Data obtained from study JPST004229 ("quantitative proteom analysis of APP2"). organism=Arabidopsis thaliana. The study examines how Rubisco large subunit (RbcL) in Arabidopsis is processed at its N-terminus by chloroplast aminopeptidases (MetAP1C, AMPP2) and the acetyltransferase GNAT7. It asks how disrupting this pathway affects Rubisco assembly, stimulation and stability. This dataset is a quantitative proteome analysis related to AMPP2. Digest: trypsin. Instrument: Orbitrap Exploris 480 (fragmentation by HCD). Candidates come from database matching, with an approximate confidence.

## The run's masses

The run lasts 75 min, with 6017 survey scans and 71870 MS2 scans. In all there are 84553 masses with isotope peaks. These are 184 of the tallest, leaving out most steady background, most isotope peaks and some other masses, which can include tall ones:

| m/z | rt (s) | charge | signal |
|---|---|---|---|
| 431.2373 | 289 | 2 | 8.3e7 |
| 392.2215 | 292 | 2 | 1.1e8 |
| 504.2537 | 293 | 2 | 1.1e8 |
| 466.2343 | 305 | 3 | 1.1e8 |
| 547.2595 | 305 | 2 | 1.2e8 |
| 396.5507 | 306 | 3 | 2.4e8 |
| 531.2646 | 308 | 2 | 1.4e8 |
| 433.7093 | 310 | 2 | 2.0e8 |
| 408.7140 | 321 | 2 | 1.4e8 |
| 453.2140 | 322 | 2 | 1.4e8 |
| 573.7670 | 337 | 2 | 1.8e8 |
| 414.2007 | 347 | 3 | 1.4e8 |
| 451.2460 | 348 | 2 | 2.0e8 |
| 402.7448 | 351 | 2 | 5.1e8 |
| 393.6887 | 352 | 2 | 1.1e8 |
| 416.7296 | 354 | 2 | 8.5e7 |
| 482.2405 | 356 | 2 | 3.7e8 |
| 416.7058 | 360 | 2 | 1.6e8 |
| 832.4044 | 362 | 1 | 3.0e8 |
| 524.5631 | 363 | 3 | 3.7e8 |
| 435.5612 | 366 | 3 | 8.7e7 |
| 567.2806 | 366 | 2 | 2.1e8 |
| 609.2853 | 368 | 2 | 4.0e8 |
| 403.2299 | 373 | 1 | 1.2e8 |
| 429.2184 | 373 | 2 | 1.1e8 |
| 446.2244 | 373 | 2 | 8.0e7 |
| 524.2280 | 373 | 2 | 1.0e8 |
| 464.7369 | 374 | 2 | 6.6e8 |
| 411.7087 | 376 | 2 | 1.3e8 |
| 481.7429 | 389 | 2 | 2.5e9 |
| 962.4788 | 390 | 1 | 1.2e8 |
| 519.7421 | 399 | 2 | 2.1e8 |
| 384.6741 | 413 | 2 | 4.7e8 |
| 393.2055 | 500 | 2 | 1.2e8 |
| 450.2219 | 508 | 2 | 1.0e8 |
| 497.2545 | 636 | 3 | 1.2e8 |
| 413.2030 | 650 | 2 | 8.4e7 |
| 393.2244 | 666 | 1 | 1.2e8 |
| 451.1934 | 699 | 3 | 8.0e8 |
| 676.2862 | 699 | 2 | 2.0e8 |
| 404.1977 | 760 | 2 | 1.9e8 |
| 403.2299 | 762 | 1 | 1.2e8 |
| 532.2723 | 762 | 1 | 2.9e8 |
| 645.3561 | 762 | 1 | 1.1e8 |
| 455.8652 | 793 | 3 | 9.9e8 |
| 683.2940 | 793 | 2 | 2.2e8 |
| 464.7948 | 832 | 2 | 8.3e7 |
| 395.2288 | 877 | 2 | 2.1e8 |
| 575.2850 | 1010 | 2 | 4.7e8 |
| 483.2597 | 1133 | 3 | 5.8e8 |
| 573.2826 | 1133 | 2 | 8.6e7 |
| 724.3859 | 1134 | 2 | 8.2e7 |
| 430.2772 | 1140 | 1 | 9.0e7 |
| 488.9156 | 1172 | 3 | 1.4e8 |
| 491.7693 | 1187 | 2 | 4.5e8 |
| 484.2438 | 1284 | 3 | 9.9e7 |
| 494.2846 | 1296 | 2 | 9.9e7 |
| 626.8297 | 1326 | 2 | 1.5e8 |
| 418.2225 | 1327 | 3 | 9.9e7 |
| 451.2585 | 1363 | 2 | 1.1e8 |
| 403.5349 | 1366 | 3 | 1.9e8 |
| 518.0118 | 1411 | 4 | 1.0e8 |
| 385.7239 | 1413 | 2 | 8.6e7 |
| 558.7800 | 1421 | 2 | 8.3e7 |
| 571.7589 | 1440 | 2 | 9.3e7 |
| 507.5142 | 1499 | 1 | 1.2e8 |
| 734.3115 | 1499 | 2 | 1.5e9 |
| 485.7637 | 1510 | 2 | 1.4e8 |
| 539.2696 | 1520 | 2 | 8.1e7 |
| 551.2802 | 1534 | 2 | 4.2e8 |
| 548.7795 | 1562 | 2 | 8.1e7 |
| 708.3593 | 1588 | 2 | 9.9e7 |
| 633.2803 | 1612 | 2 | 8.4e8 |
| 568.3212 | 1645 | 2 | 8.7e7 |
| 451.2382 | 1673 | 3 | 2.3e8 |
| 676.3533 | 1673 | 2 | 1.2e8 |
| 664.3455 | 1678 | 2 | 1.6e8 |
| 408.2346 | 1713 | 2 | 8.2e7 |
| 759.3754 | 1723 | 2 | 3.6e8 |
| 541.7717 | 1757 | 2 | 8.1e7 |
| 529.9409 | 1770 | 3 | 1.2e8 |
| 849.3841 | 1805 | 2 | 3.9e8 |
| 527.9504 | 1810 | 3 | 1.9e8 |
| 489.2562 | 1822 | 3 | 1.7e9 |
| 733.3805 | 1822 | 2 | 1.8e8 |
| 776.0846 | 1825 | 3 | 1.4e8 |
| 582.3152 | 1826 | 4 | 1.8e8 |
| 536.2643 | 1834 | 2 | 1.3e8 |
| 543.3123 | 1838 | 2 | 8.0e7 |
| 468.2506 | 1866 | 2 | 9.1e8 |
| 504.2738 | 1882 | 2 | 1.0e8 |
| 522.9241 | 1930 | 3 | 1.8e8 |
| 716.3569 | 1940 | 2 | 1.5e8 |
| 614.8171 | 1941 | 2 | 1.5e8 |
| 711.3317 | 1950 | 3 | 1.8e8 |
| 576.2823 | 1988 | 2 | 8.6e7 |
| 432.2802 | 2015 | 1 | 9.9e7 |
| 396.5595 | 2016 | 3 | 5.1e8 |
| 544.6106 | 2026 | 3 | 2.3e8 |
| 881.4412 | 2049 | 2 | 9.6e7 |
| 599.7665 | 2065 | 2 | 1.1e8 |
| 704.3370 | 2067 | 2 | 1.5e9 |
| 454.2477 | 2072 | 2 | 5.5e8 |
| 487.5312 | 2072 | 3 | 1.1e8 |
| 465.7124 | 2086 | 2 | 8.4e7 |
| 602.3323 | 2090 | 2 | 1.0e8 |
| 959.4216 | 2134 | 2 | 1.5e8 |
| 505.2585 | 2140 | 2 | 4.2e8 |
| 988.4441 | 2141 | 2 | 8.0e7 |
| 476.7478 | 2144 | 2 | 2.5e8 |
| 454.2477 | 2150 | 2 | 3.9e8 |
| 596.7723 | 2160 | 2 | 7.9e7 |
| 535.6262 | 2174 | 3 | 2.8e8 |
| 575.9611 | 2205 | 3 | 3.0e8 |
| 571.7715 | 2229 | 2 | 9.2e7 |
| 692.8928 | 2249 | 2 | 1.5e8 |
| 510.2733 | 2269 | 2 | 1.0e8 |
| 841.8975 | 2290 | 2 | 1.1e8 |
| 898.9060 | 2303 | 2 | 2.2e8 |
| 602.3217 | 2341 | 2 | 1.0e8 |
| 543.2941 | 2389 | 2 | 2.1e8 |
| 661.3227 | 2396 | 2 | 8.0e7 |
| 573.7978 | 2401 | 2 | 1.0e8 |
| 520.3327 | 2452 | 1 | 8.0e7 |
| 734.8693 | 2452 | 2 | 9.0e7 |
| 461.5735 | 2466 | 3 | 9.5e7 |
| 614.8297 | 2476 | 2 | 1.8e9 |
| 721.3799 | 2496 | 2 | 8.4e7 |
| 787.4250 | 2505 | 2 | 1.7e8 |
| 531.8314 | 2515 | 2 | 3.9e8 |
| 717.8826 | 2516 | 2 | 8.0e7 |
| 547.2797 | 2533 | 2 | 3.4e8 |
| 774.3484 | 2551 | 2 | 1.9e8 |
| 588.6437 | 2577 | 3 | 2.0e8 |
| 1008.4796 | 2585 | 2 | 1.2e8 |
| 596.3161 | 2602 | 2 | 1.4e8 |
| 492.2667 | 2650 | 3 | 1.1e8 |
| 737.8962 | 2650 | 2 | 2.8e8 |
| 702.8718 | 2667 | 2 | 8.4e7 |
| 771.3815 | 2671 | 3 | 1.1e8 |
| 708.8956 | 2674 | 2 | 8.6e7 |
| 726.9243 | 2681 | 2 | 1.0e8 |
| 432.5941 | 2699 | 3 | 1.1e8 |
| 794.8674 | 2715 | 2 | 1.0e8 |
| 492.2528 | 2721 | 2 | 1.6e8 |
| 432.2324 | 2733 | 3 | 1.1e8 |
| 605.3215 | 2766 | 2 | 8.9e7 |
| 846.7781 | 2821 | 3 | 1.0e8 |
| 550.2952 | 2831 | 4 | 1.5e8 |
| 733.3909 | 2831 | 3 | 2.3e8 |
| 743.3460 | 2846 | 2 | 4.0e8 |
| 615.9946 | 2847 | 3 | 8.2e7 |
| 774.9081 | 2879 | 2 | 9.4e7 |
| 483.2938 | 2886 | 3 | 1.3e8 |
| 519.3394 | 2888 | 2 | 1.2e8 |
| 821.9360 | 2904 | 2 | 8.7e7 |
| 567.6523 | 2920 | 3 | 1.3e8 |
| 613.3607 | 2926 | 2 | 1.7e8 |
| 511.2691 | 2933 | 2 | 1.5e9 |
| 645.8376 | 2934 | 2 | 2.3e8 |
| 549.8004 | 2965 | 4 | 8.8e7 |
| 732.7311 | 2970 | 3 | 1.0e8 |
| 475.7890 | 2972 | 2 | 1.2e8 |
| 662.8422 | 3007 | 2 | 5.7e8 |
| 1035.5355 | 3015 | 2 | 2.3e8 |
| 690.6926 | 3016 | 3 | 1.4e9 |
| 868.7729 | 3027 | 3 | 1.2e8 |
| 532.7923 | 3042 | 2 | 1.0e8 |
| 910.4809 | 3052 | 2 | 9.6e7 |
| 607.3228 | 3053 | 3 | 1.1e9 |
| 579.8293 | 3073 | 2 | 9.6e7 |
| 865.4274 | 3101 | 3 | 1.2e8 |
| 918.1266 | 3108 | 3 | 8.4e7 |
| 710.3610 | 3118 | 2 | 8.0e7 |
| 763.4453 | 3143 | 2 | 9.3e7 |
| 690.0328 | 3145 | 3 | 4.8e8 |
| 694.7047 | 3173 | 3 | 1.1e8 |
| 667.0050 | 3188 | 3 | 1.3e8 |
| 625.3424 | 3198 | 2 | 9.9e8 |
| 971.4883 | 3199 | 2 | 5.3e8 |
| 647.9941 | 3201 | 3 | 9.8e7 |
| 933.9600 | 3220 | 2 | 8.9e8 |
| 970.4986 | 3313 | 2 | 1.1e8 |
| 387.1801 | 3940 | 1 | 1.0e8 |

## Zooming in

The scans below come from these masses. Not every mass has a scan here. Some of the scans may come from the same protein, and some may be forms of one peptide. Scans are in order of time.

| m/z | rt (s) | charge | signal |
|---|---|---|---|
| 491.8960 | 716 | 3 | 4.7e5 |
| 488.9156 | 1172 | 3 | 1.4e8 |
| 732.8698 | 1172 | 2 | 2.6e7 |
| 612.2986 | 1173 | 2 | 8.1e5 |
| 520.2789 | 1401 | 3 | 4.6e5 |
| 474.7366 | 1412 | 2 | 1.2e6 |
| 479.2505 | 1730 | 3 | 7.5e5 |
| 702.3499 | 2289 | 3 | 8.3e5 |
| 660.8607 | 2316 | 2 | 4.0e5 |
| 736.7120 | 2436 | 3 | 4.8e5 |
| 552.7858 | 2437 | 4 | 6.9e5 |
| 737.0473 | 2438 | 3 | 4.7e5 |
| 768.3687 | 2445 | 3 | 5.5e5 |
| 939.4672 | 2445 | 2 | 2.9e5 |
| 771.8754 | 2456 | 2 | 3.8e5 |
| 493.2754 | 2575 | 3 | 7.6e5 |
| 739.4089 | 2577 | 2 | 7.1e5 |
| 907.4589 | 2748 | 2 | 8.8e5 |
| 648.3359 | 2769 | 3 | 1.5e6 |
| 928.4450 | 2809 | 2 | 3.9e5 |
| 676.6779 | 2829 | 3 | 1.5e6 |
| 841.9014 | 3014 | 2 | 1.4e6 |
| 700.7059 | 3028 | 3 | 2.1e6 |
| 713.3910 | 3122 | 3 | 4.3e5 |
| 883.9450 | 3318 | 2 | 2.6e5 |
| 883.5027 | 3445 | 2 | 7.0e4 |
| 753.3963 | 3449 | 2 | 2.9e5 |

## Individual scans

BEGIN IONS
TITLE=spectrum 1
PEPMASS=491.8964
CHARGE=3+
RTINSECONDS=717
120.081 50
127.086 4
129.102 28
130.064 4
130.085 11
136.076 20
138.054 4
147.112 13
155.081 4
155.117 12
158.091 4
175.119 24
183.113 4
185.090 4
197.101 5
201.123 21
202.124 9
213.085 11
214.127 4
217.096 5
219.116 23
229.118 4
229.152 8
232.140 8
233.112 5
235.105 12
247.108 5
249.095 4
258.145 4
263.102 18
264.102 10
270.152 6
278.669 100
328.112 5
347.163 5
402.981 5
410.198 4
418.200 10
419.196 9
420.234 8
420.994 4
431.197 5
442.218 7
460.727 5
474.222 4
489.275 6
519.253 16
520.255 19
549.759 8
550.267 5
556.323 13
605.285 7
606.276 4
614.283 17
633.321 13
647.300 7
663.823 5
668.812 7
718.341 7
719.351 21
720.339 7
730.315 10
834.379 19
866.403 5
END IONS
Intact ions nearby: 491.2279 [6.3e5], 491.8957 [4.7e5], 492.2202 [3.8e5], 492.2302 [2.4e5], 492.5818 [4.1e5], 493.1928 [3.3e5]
Best hit: M[Oxidation]VENTPDDPRQR (99%)
Interpreted peaks: 175.12: y1 +R | 556.32: y4 +PRQ | 278.67: y4(2+) | 442.22: y7(2+) +PDD | 549.76: y9(2+) +NT | 614.28: y10(2+) +E | 663.82: y11(2+) +V | 247.11: b2 +M[Oxidation]V | 158.09: y1-17 | 270.15: y4-17(2+) | 866.40: y7-17 | 605.29: y10-18(2+) | 219.12: a2 | 328.11: PDD internal

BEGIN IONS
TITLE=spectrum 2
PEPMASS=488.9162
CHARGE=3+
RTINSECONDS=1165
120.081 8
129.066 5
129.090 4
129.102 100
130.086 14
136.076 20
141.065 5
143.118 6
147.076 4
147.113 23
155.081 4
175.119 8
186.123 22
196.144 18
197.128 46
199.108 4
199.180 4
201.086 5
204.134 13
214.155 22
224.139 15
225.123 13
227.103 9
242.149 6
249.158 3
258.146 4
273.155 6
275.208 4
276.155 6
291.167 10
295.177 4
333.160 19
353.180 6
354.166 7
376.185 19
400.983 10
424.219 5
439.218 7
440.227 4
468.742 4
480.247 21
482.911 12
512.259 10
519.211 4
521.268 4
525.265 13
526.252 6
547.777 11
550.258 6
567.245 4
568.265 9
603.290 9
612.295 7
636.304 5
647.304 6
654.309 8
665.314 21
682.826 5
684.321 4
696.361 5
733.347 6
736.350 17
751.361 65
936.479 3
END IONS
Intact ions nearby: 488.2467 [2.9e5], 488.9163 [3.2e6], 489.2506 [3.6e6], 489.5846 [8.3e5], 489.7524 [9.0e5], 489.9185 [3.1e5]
Best hit: QLEASGKPESFSGK (99%)
Interpreted peaks: 147.11: y1 +K | 204.13: y2 +G | 291.17: y3 +S | 525.27: y5 +SF | 654.31: y6 +E | 751.36: y7 +P | 376.19: y7(2+) | 440.23: y8(2+) +K | 936.48: y9 +G | 468.74: y9(2+) | 512.26: y10(2+) +S | 547.78: y11(2+) +A | 612.30: y12(2+) +E | 242.15: b2 +QL | 129.10: y1-18 | 130.09: y1-17 | 186.12: y2-18 | 273.16: y3-18 | 636.30: y6-18 | 733.35: y7-18 | 603.29: y12-18(2+) | 224.14: b2-18 | 225.12: b2-17 | 353.18: b3-18 | 354.17: b3-17 | 424.22: b4-18 | 696.36: b7-18 | 214.16: a2 | 482.91: precursor-18(3+) | 199.11: PE-28 internal | 201.09: EA internal | 227.10: PE internal | 120.08: F immonium

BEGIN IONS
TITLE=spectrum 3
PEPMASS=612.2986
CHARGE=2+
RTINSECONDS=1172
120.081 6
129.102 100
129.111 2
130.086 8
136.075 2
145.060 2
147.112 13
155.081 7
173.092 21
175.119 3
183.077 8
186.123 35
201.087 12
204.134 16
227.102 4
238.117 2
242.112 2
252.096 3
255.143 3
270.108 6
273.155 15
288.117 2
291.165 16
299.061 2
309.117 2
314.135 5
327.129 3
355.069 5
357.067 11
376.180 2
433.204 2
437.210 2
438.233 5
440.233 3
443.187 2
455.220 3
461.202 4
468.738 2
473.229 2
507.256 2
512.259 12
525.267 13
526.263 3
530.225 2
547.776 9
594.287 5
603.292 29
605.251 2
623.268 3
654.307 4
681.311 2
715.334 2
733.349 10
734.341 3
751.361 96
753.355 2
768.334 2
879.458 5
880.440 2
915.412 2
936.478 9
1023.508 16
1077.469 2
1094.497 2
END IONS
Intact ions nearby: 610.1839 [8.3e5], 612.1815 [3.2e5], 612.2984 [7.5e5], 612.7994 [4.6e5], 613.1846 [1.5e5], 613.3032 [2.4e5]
Against scan 2, this peptide measures about 241.14 Da lighter. The two peak together, so the shorter may have broken off the longer in the ion source. Shared peaks include scan 2's y6, y7, y7(2+), y8(2+), y9, y9(2+), y10(2+) and y11(2+).
Best hit: EASGKPESFSGK (99%)
Interpreted peaks: 147.11: y1 +K | 204.13: y2 +G | 291.17: y3 +S | 438.23: y4 +F | 525.27: y5 +S | 654.31: y6 +E | 751.36: y7 +P | 376.18: y7(2+) | 879.46: y8 +K | 440.23: y8(2+) | 936.48: y9 +G | 468.74: y9(2+) | 1023.51: y10 +S | 512.26: y10(2+) | 547.78: y11(2+) +A | 201.09: b2 +EA | 288.12: b3 +S | 473.23: b5 +GK | 129.10: y1-18 | 130.09: y1-17 | 186.12: y2-18 | 273.16: y3-18 | 507.26: y5-18 | 733.35: y7-18 | 734.34: y7-17 | 183.08: b2-18 | 270.11: b3-18 | 327.13: b4-18 | 455.22: b5-18 | 681.31: b7-18 | 915.41: b9-18 | 173.09: a2 | 603.29: precursor-18(2+) | 145.06: SG internal | 227.10: PE internal | 314.14: PES internal | 461.20: PESF internal | 605.25: PESFSG internal | 120.08: F immonium

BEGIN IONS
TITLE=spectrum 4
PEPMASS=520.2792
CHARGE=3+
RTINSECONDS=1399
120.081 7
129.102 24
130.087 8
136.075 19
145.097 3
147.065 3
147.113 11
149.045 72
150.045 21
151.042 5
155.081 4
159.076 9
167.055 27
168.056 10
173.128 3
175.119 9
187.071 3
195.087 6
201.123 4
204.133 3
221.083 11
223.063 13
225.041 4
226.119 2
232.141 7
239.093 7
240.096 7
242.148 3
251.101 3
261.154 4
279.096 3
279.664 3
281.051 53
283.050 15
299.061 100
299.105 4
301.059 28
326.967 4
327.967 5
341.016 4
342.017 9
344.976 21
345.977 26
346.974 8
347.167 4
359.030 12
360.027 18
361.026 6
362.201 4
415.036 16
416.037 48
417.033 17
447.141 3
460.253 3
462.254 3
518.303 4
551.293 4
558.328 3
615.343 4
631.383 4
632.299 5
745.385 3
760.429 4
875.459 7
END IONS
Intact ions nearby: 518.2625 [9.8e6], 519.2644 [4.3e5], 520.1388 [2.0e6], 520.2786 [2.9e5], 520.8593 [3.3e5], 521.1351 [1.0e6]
Best hit: NEKPYLAQGPVTNK (90%)
Interpreted peaks: 147.11: y1 +K | 261.15: y2 +N | 362.20: y3 +T | 558.33: y5 +PV | 279.66: y5(2+) | 615.34: y6 +G | 632.30: b5 | 745.39: b6 +L | 129.10: y1-18 | 130.09: y1-17 | 226.12: b4-18(2+) | 136.08: Y immonium

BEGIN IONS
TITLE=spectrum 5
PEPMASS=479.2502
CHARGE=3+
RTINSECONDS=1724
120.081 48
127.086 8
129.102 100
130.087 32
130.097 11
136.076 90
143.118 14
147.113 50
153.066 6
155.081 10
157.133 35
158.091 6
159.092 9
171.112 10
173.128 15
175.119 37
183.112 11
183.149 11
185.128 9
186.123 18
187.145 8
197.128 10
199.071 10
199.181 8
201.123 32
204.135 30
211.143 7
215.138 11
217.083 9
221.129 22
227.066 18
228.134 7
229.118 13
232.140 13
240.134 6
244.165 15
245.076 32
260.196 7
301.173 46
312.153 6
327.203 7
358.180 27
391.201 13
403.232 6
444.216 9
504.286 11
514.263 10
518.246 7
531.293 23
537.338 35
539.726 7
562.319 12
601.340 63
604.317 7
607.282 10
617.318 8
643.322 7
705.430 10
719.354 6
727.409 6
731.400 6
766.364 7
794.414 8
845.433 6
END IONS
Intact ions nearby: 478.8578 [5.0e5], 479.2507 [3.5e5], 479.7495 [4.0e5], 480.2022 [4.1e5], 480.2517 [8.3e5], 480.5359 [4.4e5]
Best hit: YNNVLLDGRPM[Oxidation]K (90%)
Interpreted peaks: 147.11: y1 +K | 391.20: y3 +PM[Oxidation] | 719.35: y6 +DGR | 604.32: b5 | 129.10: y1-18 | 130.09: y1-17 | 327.20: y3-64 | 514.26: b9-18(2+) | 136.08: Y immonium

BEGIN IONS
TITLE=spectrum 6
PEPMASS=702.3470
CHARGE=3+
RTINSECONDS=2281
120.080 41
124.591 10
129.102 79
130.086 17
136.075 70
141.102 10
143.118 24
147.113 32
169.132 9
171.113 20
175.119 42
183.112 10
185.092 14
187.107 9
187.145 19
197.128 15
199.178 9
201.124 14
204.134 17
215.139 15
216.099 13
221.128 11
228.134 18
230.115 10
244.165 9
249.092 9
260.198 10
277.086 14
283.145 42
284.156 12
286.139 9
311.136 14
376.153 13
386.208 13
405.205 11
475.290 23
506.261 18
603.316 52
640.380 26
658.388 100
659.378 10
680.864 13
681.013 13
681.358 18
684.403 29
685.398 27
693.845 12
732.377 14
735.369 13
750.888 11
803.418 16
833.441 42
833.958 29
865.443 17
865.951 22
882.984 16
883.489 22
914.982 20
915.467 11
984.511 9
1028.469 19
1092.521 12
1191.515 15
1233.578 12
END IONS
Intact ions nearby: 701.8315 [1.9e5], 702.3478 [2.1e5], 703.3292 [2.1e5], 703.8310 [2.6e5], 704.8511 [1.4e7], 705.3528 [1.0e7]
Best hit: M[Oxidation]EVTQRPPM[Oxidation]AVTNAVSWR (90%)
Interpreted peaks: 175.12: y1 +R | 732.38: y6 | 750.89: y13(2+) | 865.44: y15(2+) +TQ | 914.98: y16(2+) +V | 277.09: b2 +M[Oxidation]E | 376.15: b3 +V | 915.47: y8-17 | 833.44: y15-64(2+) | 882.98: y16-64(2+) | 249.09: a2 | 681.01: precursor-64(3+) | 865.95: y15(2+)+i | 883.49: y16-64(2+)+i

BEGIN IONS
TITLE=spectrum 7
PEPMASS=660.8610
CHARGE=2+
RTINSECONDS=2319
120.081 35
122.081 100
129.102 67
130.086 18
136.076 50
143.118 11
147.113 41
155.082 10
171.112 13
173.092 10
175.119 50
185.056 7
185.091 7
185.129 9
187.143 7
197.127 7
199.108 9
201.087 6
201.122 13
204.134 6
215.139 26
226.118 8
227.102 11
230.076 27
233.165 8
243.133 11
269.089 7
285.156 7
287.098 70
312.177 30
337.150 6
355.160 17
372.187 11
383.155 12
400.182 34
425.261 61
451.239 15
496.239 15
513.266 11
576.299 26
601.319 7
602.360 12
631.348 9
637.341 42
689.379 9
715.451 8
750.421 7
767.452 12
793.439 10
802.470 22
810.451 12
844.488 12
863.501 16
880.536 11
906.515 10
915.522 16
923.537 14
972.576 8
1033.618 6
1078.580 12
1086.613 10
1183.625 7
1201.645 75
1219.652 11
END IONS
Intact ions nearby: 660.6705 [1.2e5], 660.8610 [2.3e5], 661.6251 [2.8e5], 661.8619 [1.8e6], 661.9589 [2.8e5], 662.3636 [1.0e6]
Best hit: ELYAEIGELKR (99%)
Interpreted peaks: 175.12: y1 +R | 602.36: y5 | 715.45: y6 +I | 844.49: y7 +E | 915.52: y8 +A | 1078.58: y9 +Y | 243.13: b2 +EL | 215.14: a2 | 136.08: Y immonium

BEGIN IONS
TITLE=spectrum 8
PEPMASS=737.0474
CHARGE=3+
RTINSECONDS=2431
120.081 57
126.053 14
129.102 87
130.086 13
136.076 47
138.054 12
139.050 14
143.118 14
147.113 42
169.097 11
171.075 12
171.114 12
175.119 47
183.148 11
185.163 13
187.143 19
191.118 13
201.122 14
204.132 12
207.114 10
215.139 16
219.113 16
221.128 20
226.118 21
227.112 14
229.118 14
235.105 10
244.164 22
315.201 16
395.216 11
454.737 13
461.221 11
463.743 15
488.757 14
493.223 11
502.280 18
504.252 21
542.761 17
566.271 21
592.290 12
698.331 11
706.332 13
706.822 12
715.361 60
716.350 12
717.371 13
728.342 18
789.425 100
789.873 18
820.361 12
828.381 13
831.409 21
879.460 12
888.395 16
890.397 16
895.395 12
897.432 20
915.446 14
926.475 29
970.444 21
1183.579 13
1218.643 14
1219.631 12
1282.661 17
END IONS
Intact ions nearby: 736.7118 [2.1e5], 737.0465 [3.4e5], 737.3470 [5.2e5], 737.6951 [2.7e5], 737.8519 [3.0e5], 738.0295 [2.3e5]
Best hit: SRPPSEM[Oxidation]SPVVVHPLEFAGR isolated at M+1 (80%)
Interpreted peaks: 175.12: y1 +R | 789.43: y7 | 395.22: y7(2+) | 926.48: y8 +H | 463.74: y8(2+) | 888.40: b8 | 493.22: b9(2+) +P | 542.76: b10(2+) +V | 1183.58: b11 +V | 592.29: b11(2+) | 1282.66: b12 +V | 454.74: y8-18(2+) | 227.11: b2-17 | 1218.64: b12-64 | 120.08: F immonium

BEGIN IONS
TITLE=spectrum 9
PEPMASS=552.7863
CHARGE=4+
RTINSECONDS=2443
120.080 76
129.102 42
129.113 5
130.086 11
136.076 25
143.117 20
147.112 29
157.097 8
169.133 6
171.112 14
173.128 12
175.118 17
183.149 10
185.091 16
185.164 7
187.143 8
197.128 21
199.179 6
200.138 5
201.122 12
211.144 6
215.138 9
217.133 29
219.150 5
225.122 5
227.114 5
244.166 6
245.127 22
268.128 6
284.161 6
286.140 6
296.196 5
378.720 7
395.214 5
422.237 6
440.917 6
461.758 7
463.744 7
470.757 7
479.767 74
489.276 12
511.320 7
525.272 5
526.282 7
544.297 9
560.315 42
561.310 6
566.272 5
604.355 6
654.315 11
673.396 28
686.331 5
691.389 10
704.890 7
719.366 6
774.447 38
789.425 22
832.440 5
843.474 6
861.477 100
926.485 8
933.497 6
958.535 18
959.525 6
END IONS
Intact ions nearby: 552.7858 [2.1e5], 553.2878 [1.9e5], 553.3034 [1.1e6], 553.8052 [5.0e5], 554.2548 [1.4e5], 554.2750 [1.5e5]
Best hit: SRPPSEM[Oxidation]SPVVVHPLEFAGR (90%)
Interpreted peaks: 175.12: y1 +R | 789.43: y7 | 395.21: y7(2+) | 926.49: y8 +H | 463.74: y8(2+) | 440.92: y12(3+) | 525.27: b5 | 654.32: b6 +E | 227.11: b2-17 | 120.08: F immonium | 129.11: R immonium
Probably co-isolated: FPSTLANLSR [z=2] - 245.13: b2 | 489.28: y4 | 560.32: y5 | 673.40: y6 | 774.45: y7 | 861.48: y8

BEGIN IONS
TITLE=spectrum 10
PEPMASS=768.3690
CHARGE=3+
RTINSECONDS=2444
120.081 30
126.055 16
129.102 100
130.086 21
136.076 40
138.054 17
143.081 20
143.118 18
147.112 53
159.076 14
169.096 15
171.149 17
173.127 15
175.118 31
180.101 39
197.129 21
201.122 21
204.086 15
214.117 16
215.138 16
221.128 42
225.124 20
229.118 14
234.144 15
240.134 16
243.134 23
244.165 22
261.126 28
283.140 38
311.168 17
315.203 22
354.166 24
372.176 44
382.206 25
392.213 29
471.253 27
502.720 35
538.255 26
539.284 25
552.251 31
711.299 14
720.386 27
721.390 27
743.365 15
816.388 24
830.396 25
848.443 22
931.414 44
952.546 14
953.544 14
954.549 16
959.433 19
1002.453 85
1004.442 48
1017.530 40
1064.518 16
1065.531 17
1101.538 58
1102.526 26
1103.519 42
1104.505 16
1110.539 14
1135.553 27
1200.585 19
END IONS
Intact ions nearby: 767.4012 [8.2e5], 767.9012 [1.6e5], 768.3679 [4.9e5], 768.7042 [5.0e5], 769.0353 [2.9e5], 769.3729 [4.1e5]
Best hit: LM[Oxidation]ENEKNEVVVADNYFTGSK (99%)
Interpreted peaks: 147.11: y1 +K | 234.14: y2 +S | 392.21: y4 +TG | 539.28: y5 +F | 816.39: y7 +NY | 931.41: y8 +D | 1002.45: y9 +A | 1200.59: y11 +VV | 261.13: b2 +LM[Oxidation] | 1004.44: b8 | 502.72: b8(2+) | 552.25: b9(2+) +V | 129.10: y1-18 | 130.09: y1-17 | 197.13: b2-64 | 372.18: b6-18(2+) | 471.25: KNEV internal | 120.08: F immonium | 136.08: Y immonium

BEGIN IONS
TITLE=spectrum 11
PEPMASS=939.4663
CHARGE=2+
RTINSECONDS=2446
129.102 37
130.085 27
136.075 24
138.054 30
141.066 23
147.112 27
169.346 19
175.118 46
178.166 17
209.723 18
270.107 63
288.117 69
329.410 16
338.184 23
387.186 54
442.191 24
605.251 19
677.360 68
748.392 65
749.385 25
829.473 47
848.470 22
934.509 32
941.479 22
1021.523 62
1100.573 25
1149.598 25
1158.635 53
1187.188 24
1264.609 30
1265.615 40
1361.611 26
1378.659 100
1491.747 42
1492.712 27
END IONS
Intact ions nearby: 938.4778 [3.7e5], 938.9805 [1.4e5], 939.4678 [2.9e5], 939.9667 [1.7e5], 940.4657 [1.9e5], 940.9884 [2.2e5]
Best hit: GTEVINDQSSVAPEIYR (99%)
Interpreted peaks: 175.12: y1 +R | 338.18: y2 +Y | 677.36: y5 +PEI | 748.39: y6 +A | 934.51: y8 +SV | 1021.52: y9 +S | 1149.60: y10 +Q | 1264.61: y11 +D | 1378.66: y12 +N | 1491.75: y13 +I | 288.12: b3 +GTE | 387.19: b4 +V | 829.47: y7-18 | 1361.61: y12-17 | 141.07: b2-18 | 270.11: b3-18 | 136.08: Y immonium | 1265.62: y11+i

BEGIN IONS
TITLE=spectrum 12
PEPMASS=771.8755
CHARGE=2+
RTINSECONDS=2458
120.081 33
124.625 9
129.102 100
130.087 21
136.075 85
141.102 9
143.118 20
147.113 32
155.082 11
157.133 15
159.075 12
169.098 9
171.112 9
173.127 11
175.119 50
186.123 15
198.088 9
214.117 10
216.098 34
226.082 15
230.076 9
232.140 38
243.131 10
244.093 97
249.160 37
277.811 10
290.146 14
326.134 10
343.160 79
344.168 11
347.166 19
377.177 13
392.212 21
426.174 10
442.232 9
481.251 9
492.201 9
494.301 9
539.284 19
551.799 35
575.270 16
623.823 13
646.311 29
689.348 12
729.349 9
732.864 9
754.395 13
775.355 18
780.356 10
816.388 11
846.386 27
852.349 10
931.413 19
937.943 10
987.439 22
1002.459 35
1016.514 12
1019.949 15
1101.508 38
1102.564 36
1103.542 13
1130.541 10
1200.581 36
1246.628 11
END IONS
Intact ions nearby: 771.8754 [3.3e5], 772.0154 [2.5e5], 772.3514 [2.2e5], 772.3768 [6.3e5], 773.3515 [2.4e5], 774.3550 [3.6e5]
Against scan 10, this peptide measures about 760.35 Da lighter. Recurring here: scan 10's y1, y4, y5, y7, y8, y9 and y11. Shifted by that mass: that scan's b8 to 244.09 (b2 here).
Best hit: NEVVVADNYFTGSK (99%)
Interpreted peaks: 147.11: y1 +K | 392.21: y4 +TGS | 539.28: y5 +F | 816.39: y7 +NY | 931.41: y8 +D | 1002.46: y9 +A | 1101.51: y10 +V | 1200.58: y11 +V | 244.09: b2 +NE | 343.16: b3 +V | 442.23: b4 +V | 129.10: y1-18 | 130.09: y1-17 | 226.08: b2-18 | 326.13: b3-17 | 987.44: b9-17 | 216.10: a2 | 143.12: VA-28 internal | 159.08: TG internal | 171.11: VA internal | 230.08: DN internal | 120.08: F immonium | 136.08: Y immonium

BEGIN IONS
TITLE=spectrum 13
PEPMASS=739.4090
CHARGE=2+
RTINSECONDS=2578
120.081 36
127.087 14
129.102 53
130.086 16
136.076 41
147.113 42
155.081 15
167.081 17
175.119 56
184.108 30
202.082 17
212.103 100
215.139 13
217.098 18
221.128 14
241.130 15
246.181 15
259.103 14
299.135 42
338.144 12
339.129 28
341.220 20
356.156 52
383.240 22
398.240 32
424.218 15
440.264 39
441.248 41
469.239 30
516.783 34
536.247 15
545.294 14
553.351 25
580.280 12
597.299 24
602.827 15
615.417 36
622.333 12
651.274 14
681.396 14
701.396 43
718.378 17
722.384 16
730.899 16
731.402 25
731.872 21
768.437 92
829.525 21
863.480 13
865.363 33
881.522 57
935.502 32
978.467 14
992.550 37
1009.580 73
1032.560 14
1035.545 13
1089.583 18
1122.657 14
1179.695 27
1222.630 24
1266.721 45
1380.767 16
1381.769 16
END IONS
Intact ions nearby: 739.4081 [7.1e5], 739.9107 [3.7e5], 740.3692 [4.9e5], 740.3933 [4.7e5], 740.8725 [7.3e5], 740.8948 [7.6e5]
Best hit: PNSGIQISQLGHVK (99%)
Interpreted peaks: 147.11: y1 +K | 246.18: y2 +V | 383.24: y3 +H | 440.26: y4 +G | 553.35: y5 +L | 768.44: y7 +SQ | 881.52: y8 +I | 1009.58: y9 +Q | 1122.66: y10 +I | 1179.70: y11 +G | 1266.72: y12 +S | 1380.77: y13 +N | 212.10: b2 +PN | 299.14: b3 +S | 356.16: b4 +G | 469.24: b5 +I | 597.30: b6 +Q | 129.10: y1-18 | 130.09: y1-17 | 992.55: y9-17 | 338.14: b4-18 | 339.13: b4-17 | 580.28: b6-17 | 184.11: a2 | 441.25: a5 | 730.90: precursor-17(2+) | 202.08: NS internal | 259.10: NSG internal | 731.40: precursor-17(2+)+i | 1381.77: y13+i

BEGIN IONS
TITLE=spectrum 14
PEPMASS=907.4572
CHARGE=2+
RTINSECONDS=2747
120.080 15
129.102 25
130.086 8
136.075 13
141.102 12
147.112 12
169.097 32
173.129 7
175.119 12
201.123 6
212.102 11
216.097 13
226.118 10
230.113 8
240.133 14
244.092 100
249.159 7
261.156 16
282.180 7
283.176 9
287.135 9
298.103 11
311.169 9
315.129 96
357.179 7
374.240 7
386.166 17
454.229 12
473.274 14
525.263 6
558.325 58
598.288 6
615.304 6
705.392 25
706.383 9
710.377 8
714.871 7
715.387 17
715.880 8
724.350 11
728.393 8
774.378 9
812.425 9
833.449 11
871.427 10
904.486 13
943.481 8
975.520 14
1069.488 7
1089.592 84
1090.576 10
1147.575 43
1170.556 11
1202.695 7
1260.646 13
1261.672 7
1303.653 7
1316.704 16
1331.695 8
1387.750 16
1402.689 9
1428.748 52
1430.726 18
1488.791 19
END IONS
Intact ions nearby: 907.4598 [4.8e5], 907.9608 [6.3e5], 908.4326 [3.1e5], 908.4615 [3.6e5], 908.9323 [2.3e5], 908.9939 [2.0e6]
Best hit: NEAAPAIGDAAQFPSLGGK (99%)
Interpreted peaks: 147.11: y1 +K | 261.16: y3 +GG | 374.24: y4 +L | 558.33: y6 +PS | 705.39: y7 +F | 833.45: y8 +Q | 904.49: y9 +A | 975.52: y10 +A | 1147.58: y12 +GD | 1260.65: y13 +I | 1331.70: y14 +A | 1428.75: y15 +P | 714.87: y15(2+) | 244.09: b2 +NE | 315.13: b3 +A | 386.17: b4 +A | 129.10: y1-18 | 130.09: y1-17 | 298.10: b3-17 | 216.10: a2 | 287.14: a3 | 141.10: AP-28 internal | 169.10: AP internal | 173.13: SL-28 internal | 201.12: SL internal | 240.13: AAP internal | 282.18: PAI internal | 311.17: AAPA internal | 454.23: PAIGD internal | 525.26: PAIGDA internal | 120.08: F immonium

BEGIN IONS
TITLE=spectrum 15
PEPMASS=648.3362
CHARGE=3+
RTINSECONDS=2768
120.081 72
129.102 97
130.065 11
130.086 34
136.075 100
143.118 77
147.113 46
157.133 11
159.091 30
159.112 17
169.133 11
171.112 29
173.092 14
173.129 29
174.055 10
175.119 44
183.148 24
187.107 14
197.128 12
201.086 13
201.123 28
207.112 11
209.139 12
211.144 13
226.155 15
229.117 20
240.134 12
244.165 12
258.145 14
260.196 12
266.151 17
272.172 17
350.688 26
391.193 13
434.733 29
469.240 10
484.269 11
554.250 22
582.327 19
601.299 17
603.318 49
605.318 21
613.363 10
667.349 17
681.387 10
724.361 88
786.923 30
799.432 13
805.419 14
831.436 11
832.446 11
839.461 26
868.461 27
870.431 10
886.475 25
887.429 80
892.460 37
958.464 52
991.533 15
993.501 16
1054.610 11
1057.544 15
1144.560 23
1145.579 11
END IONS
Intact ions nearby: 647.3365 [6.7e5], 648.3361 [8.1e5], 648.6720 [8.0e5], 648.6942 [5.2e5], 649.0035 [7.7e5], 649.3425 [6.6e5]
Best hit: M[Oxidation]KVEVPVSVAYGLYSER (99%)
Interpreted peaks: 175.12: y1 +R | 391.19: y3 +SE | 554.25: y4 +Y | 667.35: y5 +L | 724.36: y6 +G | 887.43: y7 +Y | 958.46: y8 +A | 1057.54: y9 +V | 1144.56: y10 +S | 603.32: b5 | 350.69: b6(2+) +P | 799.43: b7 +V | 886.48: b8 +S | 868.46: b8-18 | 434.73: b8-18(2+) | 484.27: b9-18(2+) | 240.13: SVA-18 internal | 258.15: SVA internal | 136.08: Y immonium

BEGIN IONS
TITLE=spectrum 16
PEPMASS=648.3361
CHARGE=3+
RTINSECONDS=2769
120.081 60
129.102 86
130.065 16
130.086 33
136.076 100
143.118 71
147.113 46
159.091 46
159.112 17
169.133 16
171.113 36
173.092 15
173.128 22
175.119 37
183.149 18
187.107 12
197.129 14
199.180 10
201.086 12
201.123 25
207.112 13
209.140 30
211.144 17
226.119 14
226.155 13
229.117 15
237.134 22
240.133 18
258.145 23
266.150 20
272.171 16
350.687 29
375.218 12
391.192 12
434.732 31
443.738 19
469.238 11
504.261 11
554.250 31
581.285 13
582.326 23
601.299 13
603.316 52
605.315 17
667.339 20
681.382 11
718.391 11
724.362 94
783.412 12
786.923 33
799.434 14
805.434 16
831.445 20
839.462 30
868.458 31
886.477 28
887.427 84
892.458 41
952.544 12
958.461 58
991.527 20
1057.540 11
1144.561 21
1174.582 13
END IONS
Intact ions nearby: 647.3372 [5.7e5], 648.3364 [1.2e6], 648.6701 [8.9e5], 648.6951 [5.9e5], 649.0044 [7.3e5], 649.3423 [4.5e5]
Same precursor as scan 15 and at about the same time. Recurring here: scan 15's y3, y4, y5, y6, y7, y8, y9 and y10.
Best hit: M[Oxidation]KVEVPVSVAYGLYSER (99%)
Interpreted peaks: 175.12: y1 +R | 391.19: y3 +SE | 554.25: y4 +Y | 667.34: y5 +L | 724.36: y6 +G | 887.43: y7 +Y | 958.46: y8 +A | 1057.54: y9 +V | 1144.56: y10 +S | 603.32: b5 | 350.69: b6(2+) +P | 799.43: b7 +V | 886.48: b8 +S | 443.74: b8(2+) | 868.46: b8-18 | 434.73: b8-18(2+) | 240.13: SVA-18 internal | 258.15: SVA internal | 136.08: Y immonium

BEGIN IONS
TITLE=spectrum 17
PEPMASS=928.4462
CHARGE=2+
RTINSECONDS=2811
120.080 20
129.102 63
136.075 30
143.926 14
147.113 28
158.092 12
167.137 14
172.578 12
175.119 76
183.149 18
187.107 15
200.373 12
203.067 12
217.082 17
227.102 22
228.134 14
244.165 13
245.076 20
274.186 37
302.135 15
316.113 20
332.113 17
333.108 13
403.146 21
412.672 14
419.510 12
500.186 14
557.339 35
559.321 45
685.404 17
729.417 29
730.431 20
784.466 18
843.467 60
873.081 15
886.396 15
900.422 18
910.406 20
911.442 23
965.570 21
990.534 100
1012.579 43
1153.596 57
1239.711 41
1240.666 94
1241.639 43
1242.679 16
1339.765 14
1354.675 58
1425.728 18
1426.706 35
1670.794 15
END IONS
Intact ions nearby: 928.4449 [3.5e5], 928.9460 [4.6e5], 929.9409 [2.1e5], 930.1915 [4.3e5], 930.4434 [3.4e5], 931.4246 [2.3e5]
Best hit: VSDEANSYFNGLGVEVR (99%)
Interpreted peaks: 175.12: y1 +R | 274.19: y2 +V | 559.32: y5 +GVE | 729.42: y7 +GL | 843.47: y8 +N | 990.53: y9 +F | 1153.60: y10 +Y | 1354.68: y12 +NS | 187.11: b2 +VS | 302.14: b3 +D | 158.09: y1-17 | 228.13: GLG internal | 316.11: DEA internal | 403.15: SDEA internal | 120.08: F immonium | 136.08: Y immonium

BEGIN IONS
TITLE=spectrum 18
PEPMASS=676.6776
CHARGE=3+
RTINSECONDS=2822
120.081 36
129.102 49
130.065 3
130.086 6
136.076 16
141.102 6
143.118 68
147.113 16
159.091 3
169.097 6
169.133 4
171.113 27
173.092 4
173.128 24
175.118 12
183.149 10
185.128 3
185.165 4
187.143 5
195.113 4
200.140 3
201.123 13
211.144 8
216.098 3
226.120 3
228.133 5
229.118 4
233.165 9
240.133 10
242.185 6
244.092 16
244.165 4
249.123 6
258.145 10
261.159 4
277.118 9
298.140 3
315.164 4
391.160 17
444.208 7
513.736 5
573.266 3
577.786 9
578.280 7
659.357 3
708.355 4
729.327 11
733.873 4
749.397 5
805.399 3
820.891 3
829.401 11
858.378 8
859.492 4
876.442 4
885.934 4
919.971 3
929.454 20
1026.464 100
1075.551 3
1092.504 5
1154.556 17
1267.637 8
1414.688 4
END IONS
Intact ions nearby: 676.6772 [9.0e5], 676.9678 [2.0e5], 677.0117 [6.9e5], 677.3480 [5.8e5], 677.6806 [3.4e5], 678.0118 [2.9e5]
Best hit: AVSINEFLKPAEGGNYYR (99%)
Interpreted peaks: 175.12: y1 +R | 729.33: y6 | 858.38: y7 +E | 1026.46: y9 +PA | 513.74: y9(2+) | 1154.56: y10 +K | 577.79: y10(2+) | 1267.64: y11 +L | 1414.69: y12 +F | 829.40: y14(2+) +NE | 885.93: y15(2+) +I | 929.45: y16(2+) +S | 171.11: b2 +AV | 258.15: b3 +S | 820.89: y14-17(2+) | 240.13: b3-18 | 143.12: a2 | 141.10: PA-28 internal | 169.10: PA internal | 173.13: SI-28 internal | 200.14: IN-28 internal | 201.12: SI internal | 216.10: NE-28 internal | 228.13: IN internal | 233.17: FL-28 internal | 242.19: LK internal | 244.09: NE internal | 249.12: EF-28 internal | 261.16: FL internal | 277.12: EF internal | 298.14: PAE internal | 315.16: SIN internal | 391.16: NEF internal | 444.21: SINE internal | 120.08: F immonium | 136.08: Y immonium

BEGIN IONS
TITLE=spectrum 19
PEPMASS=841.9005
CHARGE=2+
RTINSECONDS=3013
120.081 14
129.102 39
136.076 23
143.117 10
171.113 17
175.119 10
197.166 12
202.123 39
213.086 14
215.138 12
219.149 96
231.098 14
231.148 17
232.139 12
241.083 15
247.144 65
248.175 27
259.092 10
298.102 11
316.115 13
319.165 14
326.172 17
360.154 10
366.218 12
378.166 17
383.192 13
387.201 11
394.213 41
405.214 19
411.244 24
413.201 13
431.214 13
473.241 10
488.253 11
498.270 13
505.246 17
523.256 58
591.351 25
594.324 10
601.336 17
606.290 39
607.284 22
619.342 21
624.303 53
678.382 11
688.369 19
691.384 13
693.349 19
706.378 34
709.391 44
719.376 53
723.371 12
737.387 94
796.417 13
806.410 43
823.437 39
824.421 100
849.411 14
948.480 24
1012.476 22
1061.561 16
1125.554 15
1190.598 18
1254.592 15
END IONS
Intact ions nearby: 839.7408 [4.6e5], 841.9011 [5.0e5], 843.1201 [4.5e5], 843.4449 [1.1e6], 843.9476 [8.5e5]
Best hit: EEGLELYEDM[Oxidation]ILGR (90%)
Interpreted peaks: 175.12: y1 +R | 232.14: y2 +G | 849.41: y7 | 1012.48: y8 +Y | 1125.55: y9 +L | 1254.59: y10 +E | 259.09: b2 +EE | 316.12: b3 +G | 948.48: y8-64 | 1061.56: y9-64 | 1190.60: y10-64 | 241.08: b2-18 | 298.10: b3-18 | 231.10: a2 | 136.08: Y immonium

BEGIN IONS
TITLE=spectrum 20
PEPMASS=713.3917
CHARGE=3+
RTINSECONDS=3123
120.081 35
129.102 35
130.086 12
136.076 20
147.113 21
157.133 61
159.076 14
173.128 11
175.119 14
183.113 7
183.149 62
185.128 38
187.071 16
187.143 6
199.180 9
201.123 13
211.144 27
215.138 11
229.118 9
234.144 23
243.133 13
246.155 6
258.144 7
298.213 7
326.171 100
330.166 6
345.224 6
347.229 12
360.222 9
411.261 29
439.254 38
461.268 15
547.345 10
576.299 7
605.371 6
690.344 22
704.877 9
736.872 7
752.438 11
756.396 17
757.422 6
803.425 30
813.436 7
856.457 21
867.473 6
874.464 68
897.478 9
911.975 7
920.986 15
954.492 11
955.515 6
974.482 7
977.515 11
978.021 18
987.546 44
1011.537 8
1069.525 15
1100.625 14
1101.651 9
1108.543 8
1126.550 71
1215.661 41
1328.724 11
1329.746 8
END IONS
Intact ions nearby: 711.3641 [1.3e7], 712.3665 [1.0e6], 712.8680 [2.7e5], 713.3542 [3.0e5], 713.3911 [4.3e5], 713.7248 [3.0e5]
Best hit: ALIESIGSLDKDSYVSLLSK (90%)
Interpreted peaks: 147.11: y1 +K | 234.14: y2 +S | 347.23: y3 +L | 547.35: y5 +SL | 1011.54: y9 | 756.40: y14(2+) | 856.46: y16(2+) +SI | 920.99: y17(2+) +E | 977.52: y18(2+) +I | 185.13: b2 +AL | 298.21: b3 +I | 129.10: y1-18 | 130.09: y1-17 | 911.98: y17-18(2+) | 157.13: a2 | 258.14: SIG internal | 330.17: IES internal | 136.08: Y immonium | 978.02: y18(2+)+i
Probably co-isolated: DAIGDSDFFLVAR [z=2] - 175.12: y1 | 187.07: b2 | 246.16: y2 | 345.22: y3 | 867.47: y7 | 1069.53: y9 | 1126.55: y10

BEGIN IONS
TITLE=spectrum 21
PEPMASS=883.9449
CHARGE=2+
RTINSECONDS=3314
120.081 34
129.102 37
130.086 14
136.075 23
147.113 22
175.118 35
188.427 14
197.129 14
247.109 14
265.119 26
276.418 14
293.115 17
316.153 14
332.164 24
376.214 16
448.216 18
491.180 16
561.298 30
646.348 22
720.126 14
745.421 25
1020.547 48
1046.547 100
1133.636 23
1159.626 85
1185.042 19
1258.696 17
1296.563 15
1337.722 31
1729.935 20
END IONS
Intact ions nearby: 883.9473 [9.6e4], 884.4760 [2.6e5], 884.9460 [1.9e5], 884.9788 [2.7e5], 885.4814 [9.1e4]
Best hit: EYTDVISDVALLASDR (99%)
Interpreted peaks: 175.12: y1 +R | 448.22: y4 +ASD | 561.30: y5 +L | 745.42: y7 +AL | 1046.55: y10 +SDV | 1159.63: y11 +I | 1258.70: y12 +V | 293.12: b2 +EY | 491.18: b4-18 | 265.12: a2 | 316.15: TDV internal | 136.08: Y immonium

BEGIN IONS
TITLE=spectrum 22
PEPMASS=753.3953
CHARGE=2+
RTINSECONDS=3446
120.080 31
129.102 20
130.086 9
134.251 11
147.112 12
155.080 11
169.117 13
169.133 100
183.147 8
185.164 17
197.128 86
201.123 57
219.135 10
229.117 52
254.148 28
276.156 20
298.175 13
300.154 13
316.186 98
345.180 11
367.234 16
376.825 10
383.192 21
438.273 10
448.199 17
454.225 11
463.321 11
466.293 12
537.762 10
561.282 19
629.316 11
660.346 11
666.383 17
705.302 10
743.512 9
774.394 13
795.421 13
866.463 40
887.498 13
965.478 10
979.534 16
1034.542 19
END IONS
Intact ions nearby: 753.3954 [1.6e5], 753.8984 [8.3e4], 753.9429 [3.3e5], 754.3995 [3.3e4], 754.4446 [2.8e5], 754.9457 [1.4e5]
Best hit: DLATAFLNVLGN[Deamidated]EK (98%)
Interpreted peaks: 147.11: y1 +K | 276.16: y2 +E | 448.20: y4 +GN[Deamidated] | 561.28: y5 +L | 660.35: y6 +V | 774.39: y7 +N | 887.50: y8 +L | 1034.54: y9 +F | 229.12: b2 +DL | 300.15: b3 +A | 129.10: y1-18 | 130.09: y1-17 | 383.19: b4-18 | 454.23: b5-18 | 201.12: a2 | 120.08: F immonium

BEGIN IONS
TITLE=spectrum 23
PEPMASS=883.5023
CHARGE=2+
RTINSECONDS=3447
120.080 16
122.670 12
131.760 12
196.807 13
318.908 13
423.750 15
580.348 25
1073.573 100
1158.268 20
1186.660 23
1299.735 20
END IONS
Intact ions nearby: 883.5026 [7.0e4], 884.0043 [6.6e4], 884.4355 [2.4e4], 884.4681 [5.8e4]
Best hit: GPQLALLPVLAFEGANR (60%)
Interpreted peaks: 1073.57: y10 | 1186.66: y11 +L | 1299.74: y12 +L | 580.35: b6 | 120.08: F immonium

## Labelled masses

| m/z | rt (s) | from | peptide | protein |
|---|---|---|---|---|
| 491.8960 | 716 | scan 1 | M[Oxidation]VENTPDDPRQR | UXS3 (or a close relative) |
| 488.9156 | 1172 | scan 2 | QLEASGKPESFSGK | PSBO2 |
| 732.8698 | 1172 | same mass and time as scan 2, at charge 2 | QLEASGKPESFSGK | PSBO2 |
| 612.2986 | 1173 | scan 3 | EASGKPESFSGK | PSBO2 |
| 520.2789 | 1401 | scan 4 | NEKPYLAQGPVTNK | Diacylglycerol kinase (A0A7G2F795) |
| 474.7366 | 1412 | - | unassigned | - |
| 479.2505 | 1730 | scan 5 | YNNVLLDGRPM[Oxidation]K | ALY3 |
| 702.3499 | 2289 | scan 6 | M[Oxidation]EVTQRPPM[Oxidation]AVTNAVSWR | AP1M2 |
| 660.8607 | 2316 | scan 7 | ELYAEIGELKR | ALY3 |
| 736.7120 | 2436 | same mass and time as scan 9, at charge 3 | SRPPSEM[Oxidation]SPVVVHPLEFAGR | APP1 |
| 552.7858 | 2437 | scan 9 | SRPPSEM[Oxidation]SPVVVHPLEFAGR | APP1 |
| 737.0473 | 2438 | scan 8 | SRPPSEM[Oxidation]SPVVVHPLEFAGR isolated at M+1 (uncertain) | APP1, if the peptide is right |
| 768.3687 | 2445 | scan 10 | LM[Oxidation]ENEKNEVVVADNYFTGSK | UXS3 |
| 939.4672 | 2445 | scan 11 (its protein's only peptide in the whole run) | GTEVINDQSSVAPEIYR | At2g23200 (rests on one peptide) |
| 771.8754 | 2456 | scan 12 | NEVVVADNYFTGSK | UXS3 |
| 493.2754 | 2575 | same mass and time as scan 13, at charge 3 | PNSGIQISQLGHVK | CSP41B |
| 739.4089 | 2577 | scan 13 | PNSGIQISQLGHVK | CSP41B |
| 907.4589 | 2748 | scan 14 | NEAAPAIGDAAQFPSLGGK | RGGA |
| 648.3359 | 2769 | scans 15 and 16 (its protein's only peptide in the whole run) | M[Oxidation]KVEVPVSVAYGLYSER | Coenzyme Q-binding protein COQ10 START domain-containing protein (A0A5S9XPB8) (rests on one peptide) |
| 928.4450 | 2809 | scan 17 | VSDEANSYFNGLGVEVR | APP1 |
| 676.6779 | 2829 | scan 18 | AVSINEFLKPAEGGNYYR | RGGA |
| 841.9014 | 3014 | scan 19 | EEGLELYEDM[Oxidation]ILGR | Pyruvate dehydrogenase E1 component subunit alpha (A0A7G2DRX4) |
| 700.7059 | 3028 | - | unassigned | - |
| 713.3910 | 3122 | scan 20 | ALIESIGSLDKDSYVSLLSK | At4g17830 |
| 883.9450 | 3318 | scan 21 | EYTDVISDVALLASDR | APP1 |
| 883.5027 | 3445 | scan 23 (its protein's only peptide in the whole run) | GPQLALLPVLAFEGANR (uncertain) | Ribosomal RNA-processing protein 40 (A0A5S9X1D0), if the peptide is right (rests on one peptide) |
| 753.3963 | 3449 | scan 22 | DLATAFLNVLGN[Deamidated]EK | CSP41B |

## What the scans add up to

- Scans 1, 10 and 12: 3 peptides of UDP-glucuronic acid decarboxylase 3 (UXS3, Q9FIE8). These scans cover residues 49-68 and 292-303 of its 342 residues. 1 of the peptides could also come from a close relative.
- Scans 2 and 3: 2 peptides of Oxygen-evolving enhancer protein 1-2, chloroplastic (PSBO2, Q9S841). These scans cover residues 216-229 of its 331 residues.
- Scans 5 and 7: 2 peptides of THO complex subunit 4C (ALY3, Q94EH8). These scans cover residues 125-135 and 167-178 of its 295 residues.
- Scans 9, 17 and 21: 3 peptides of Aminopeptidase P1 (APP1, F4JQH3). These scans cover residues 147-166 and 232-264 of its 645 residues. Scan 8 may belong here too.
- Scans 13 and 22: 2 peptides of Chloroplast stem-loop binding protein of 41 kDa b, chloroplastic (CSP41B, Q9SA52). These scans cover residues 238-265 of its 378 residues.
- Scans 14 and 18: 2 peptides of RGG repeats nuclear RNA binding protein A (RGGA, O23523). These scans cover residues 294-311 and 337-355 of its 355 residues.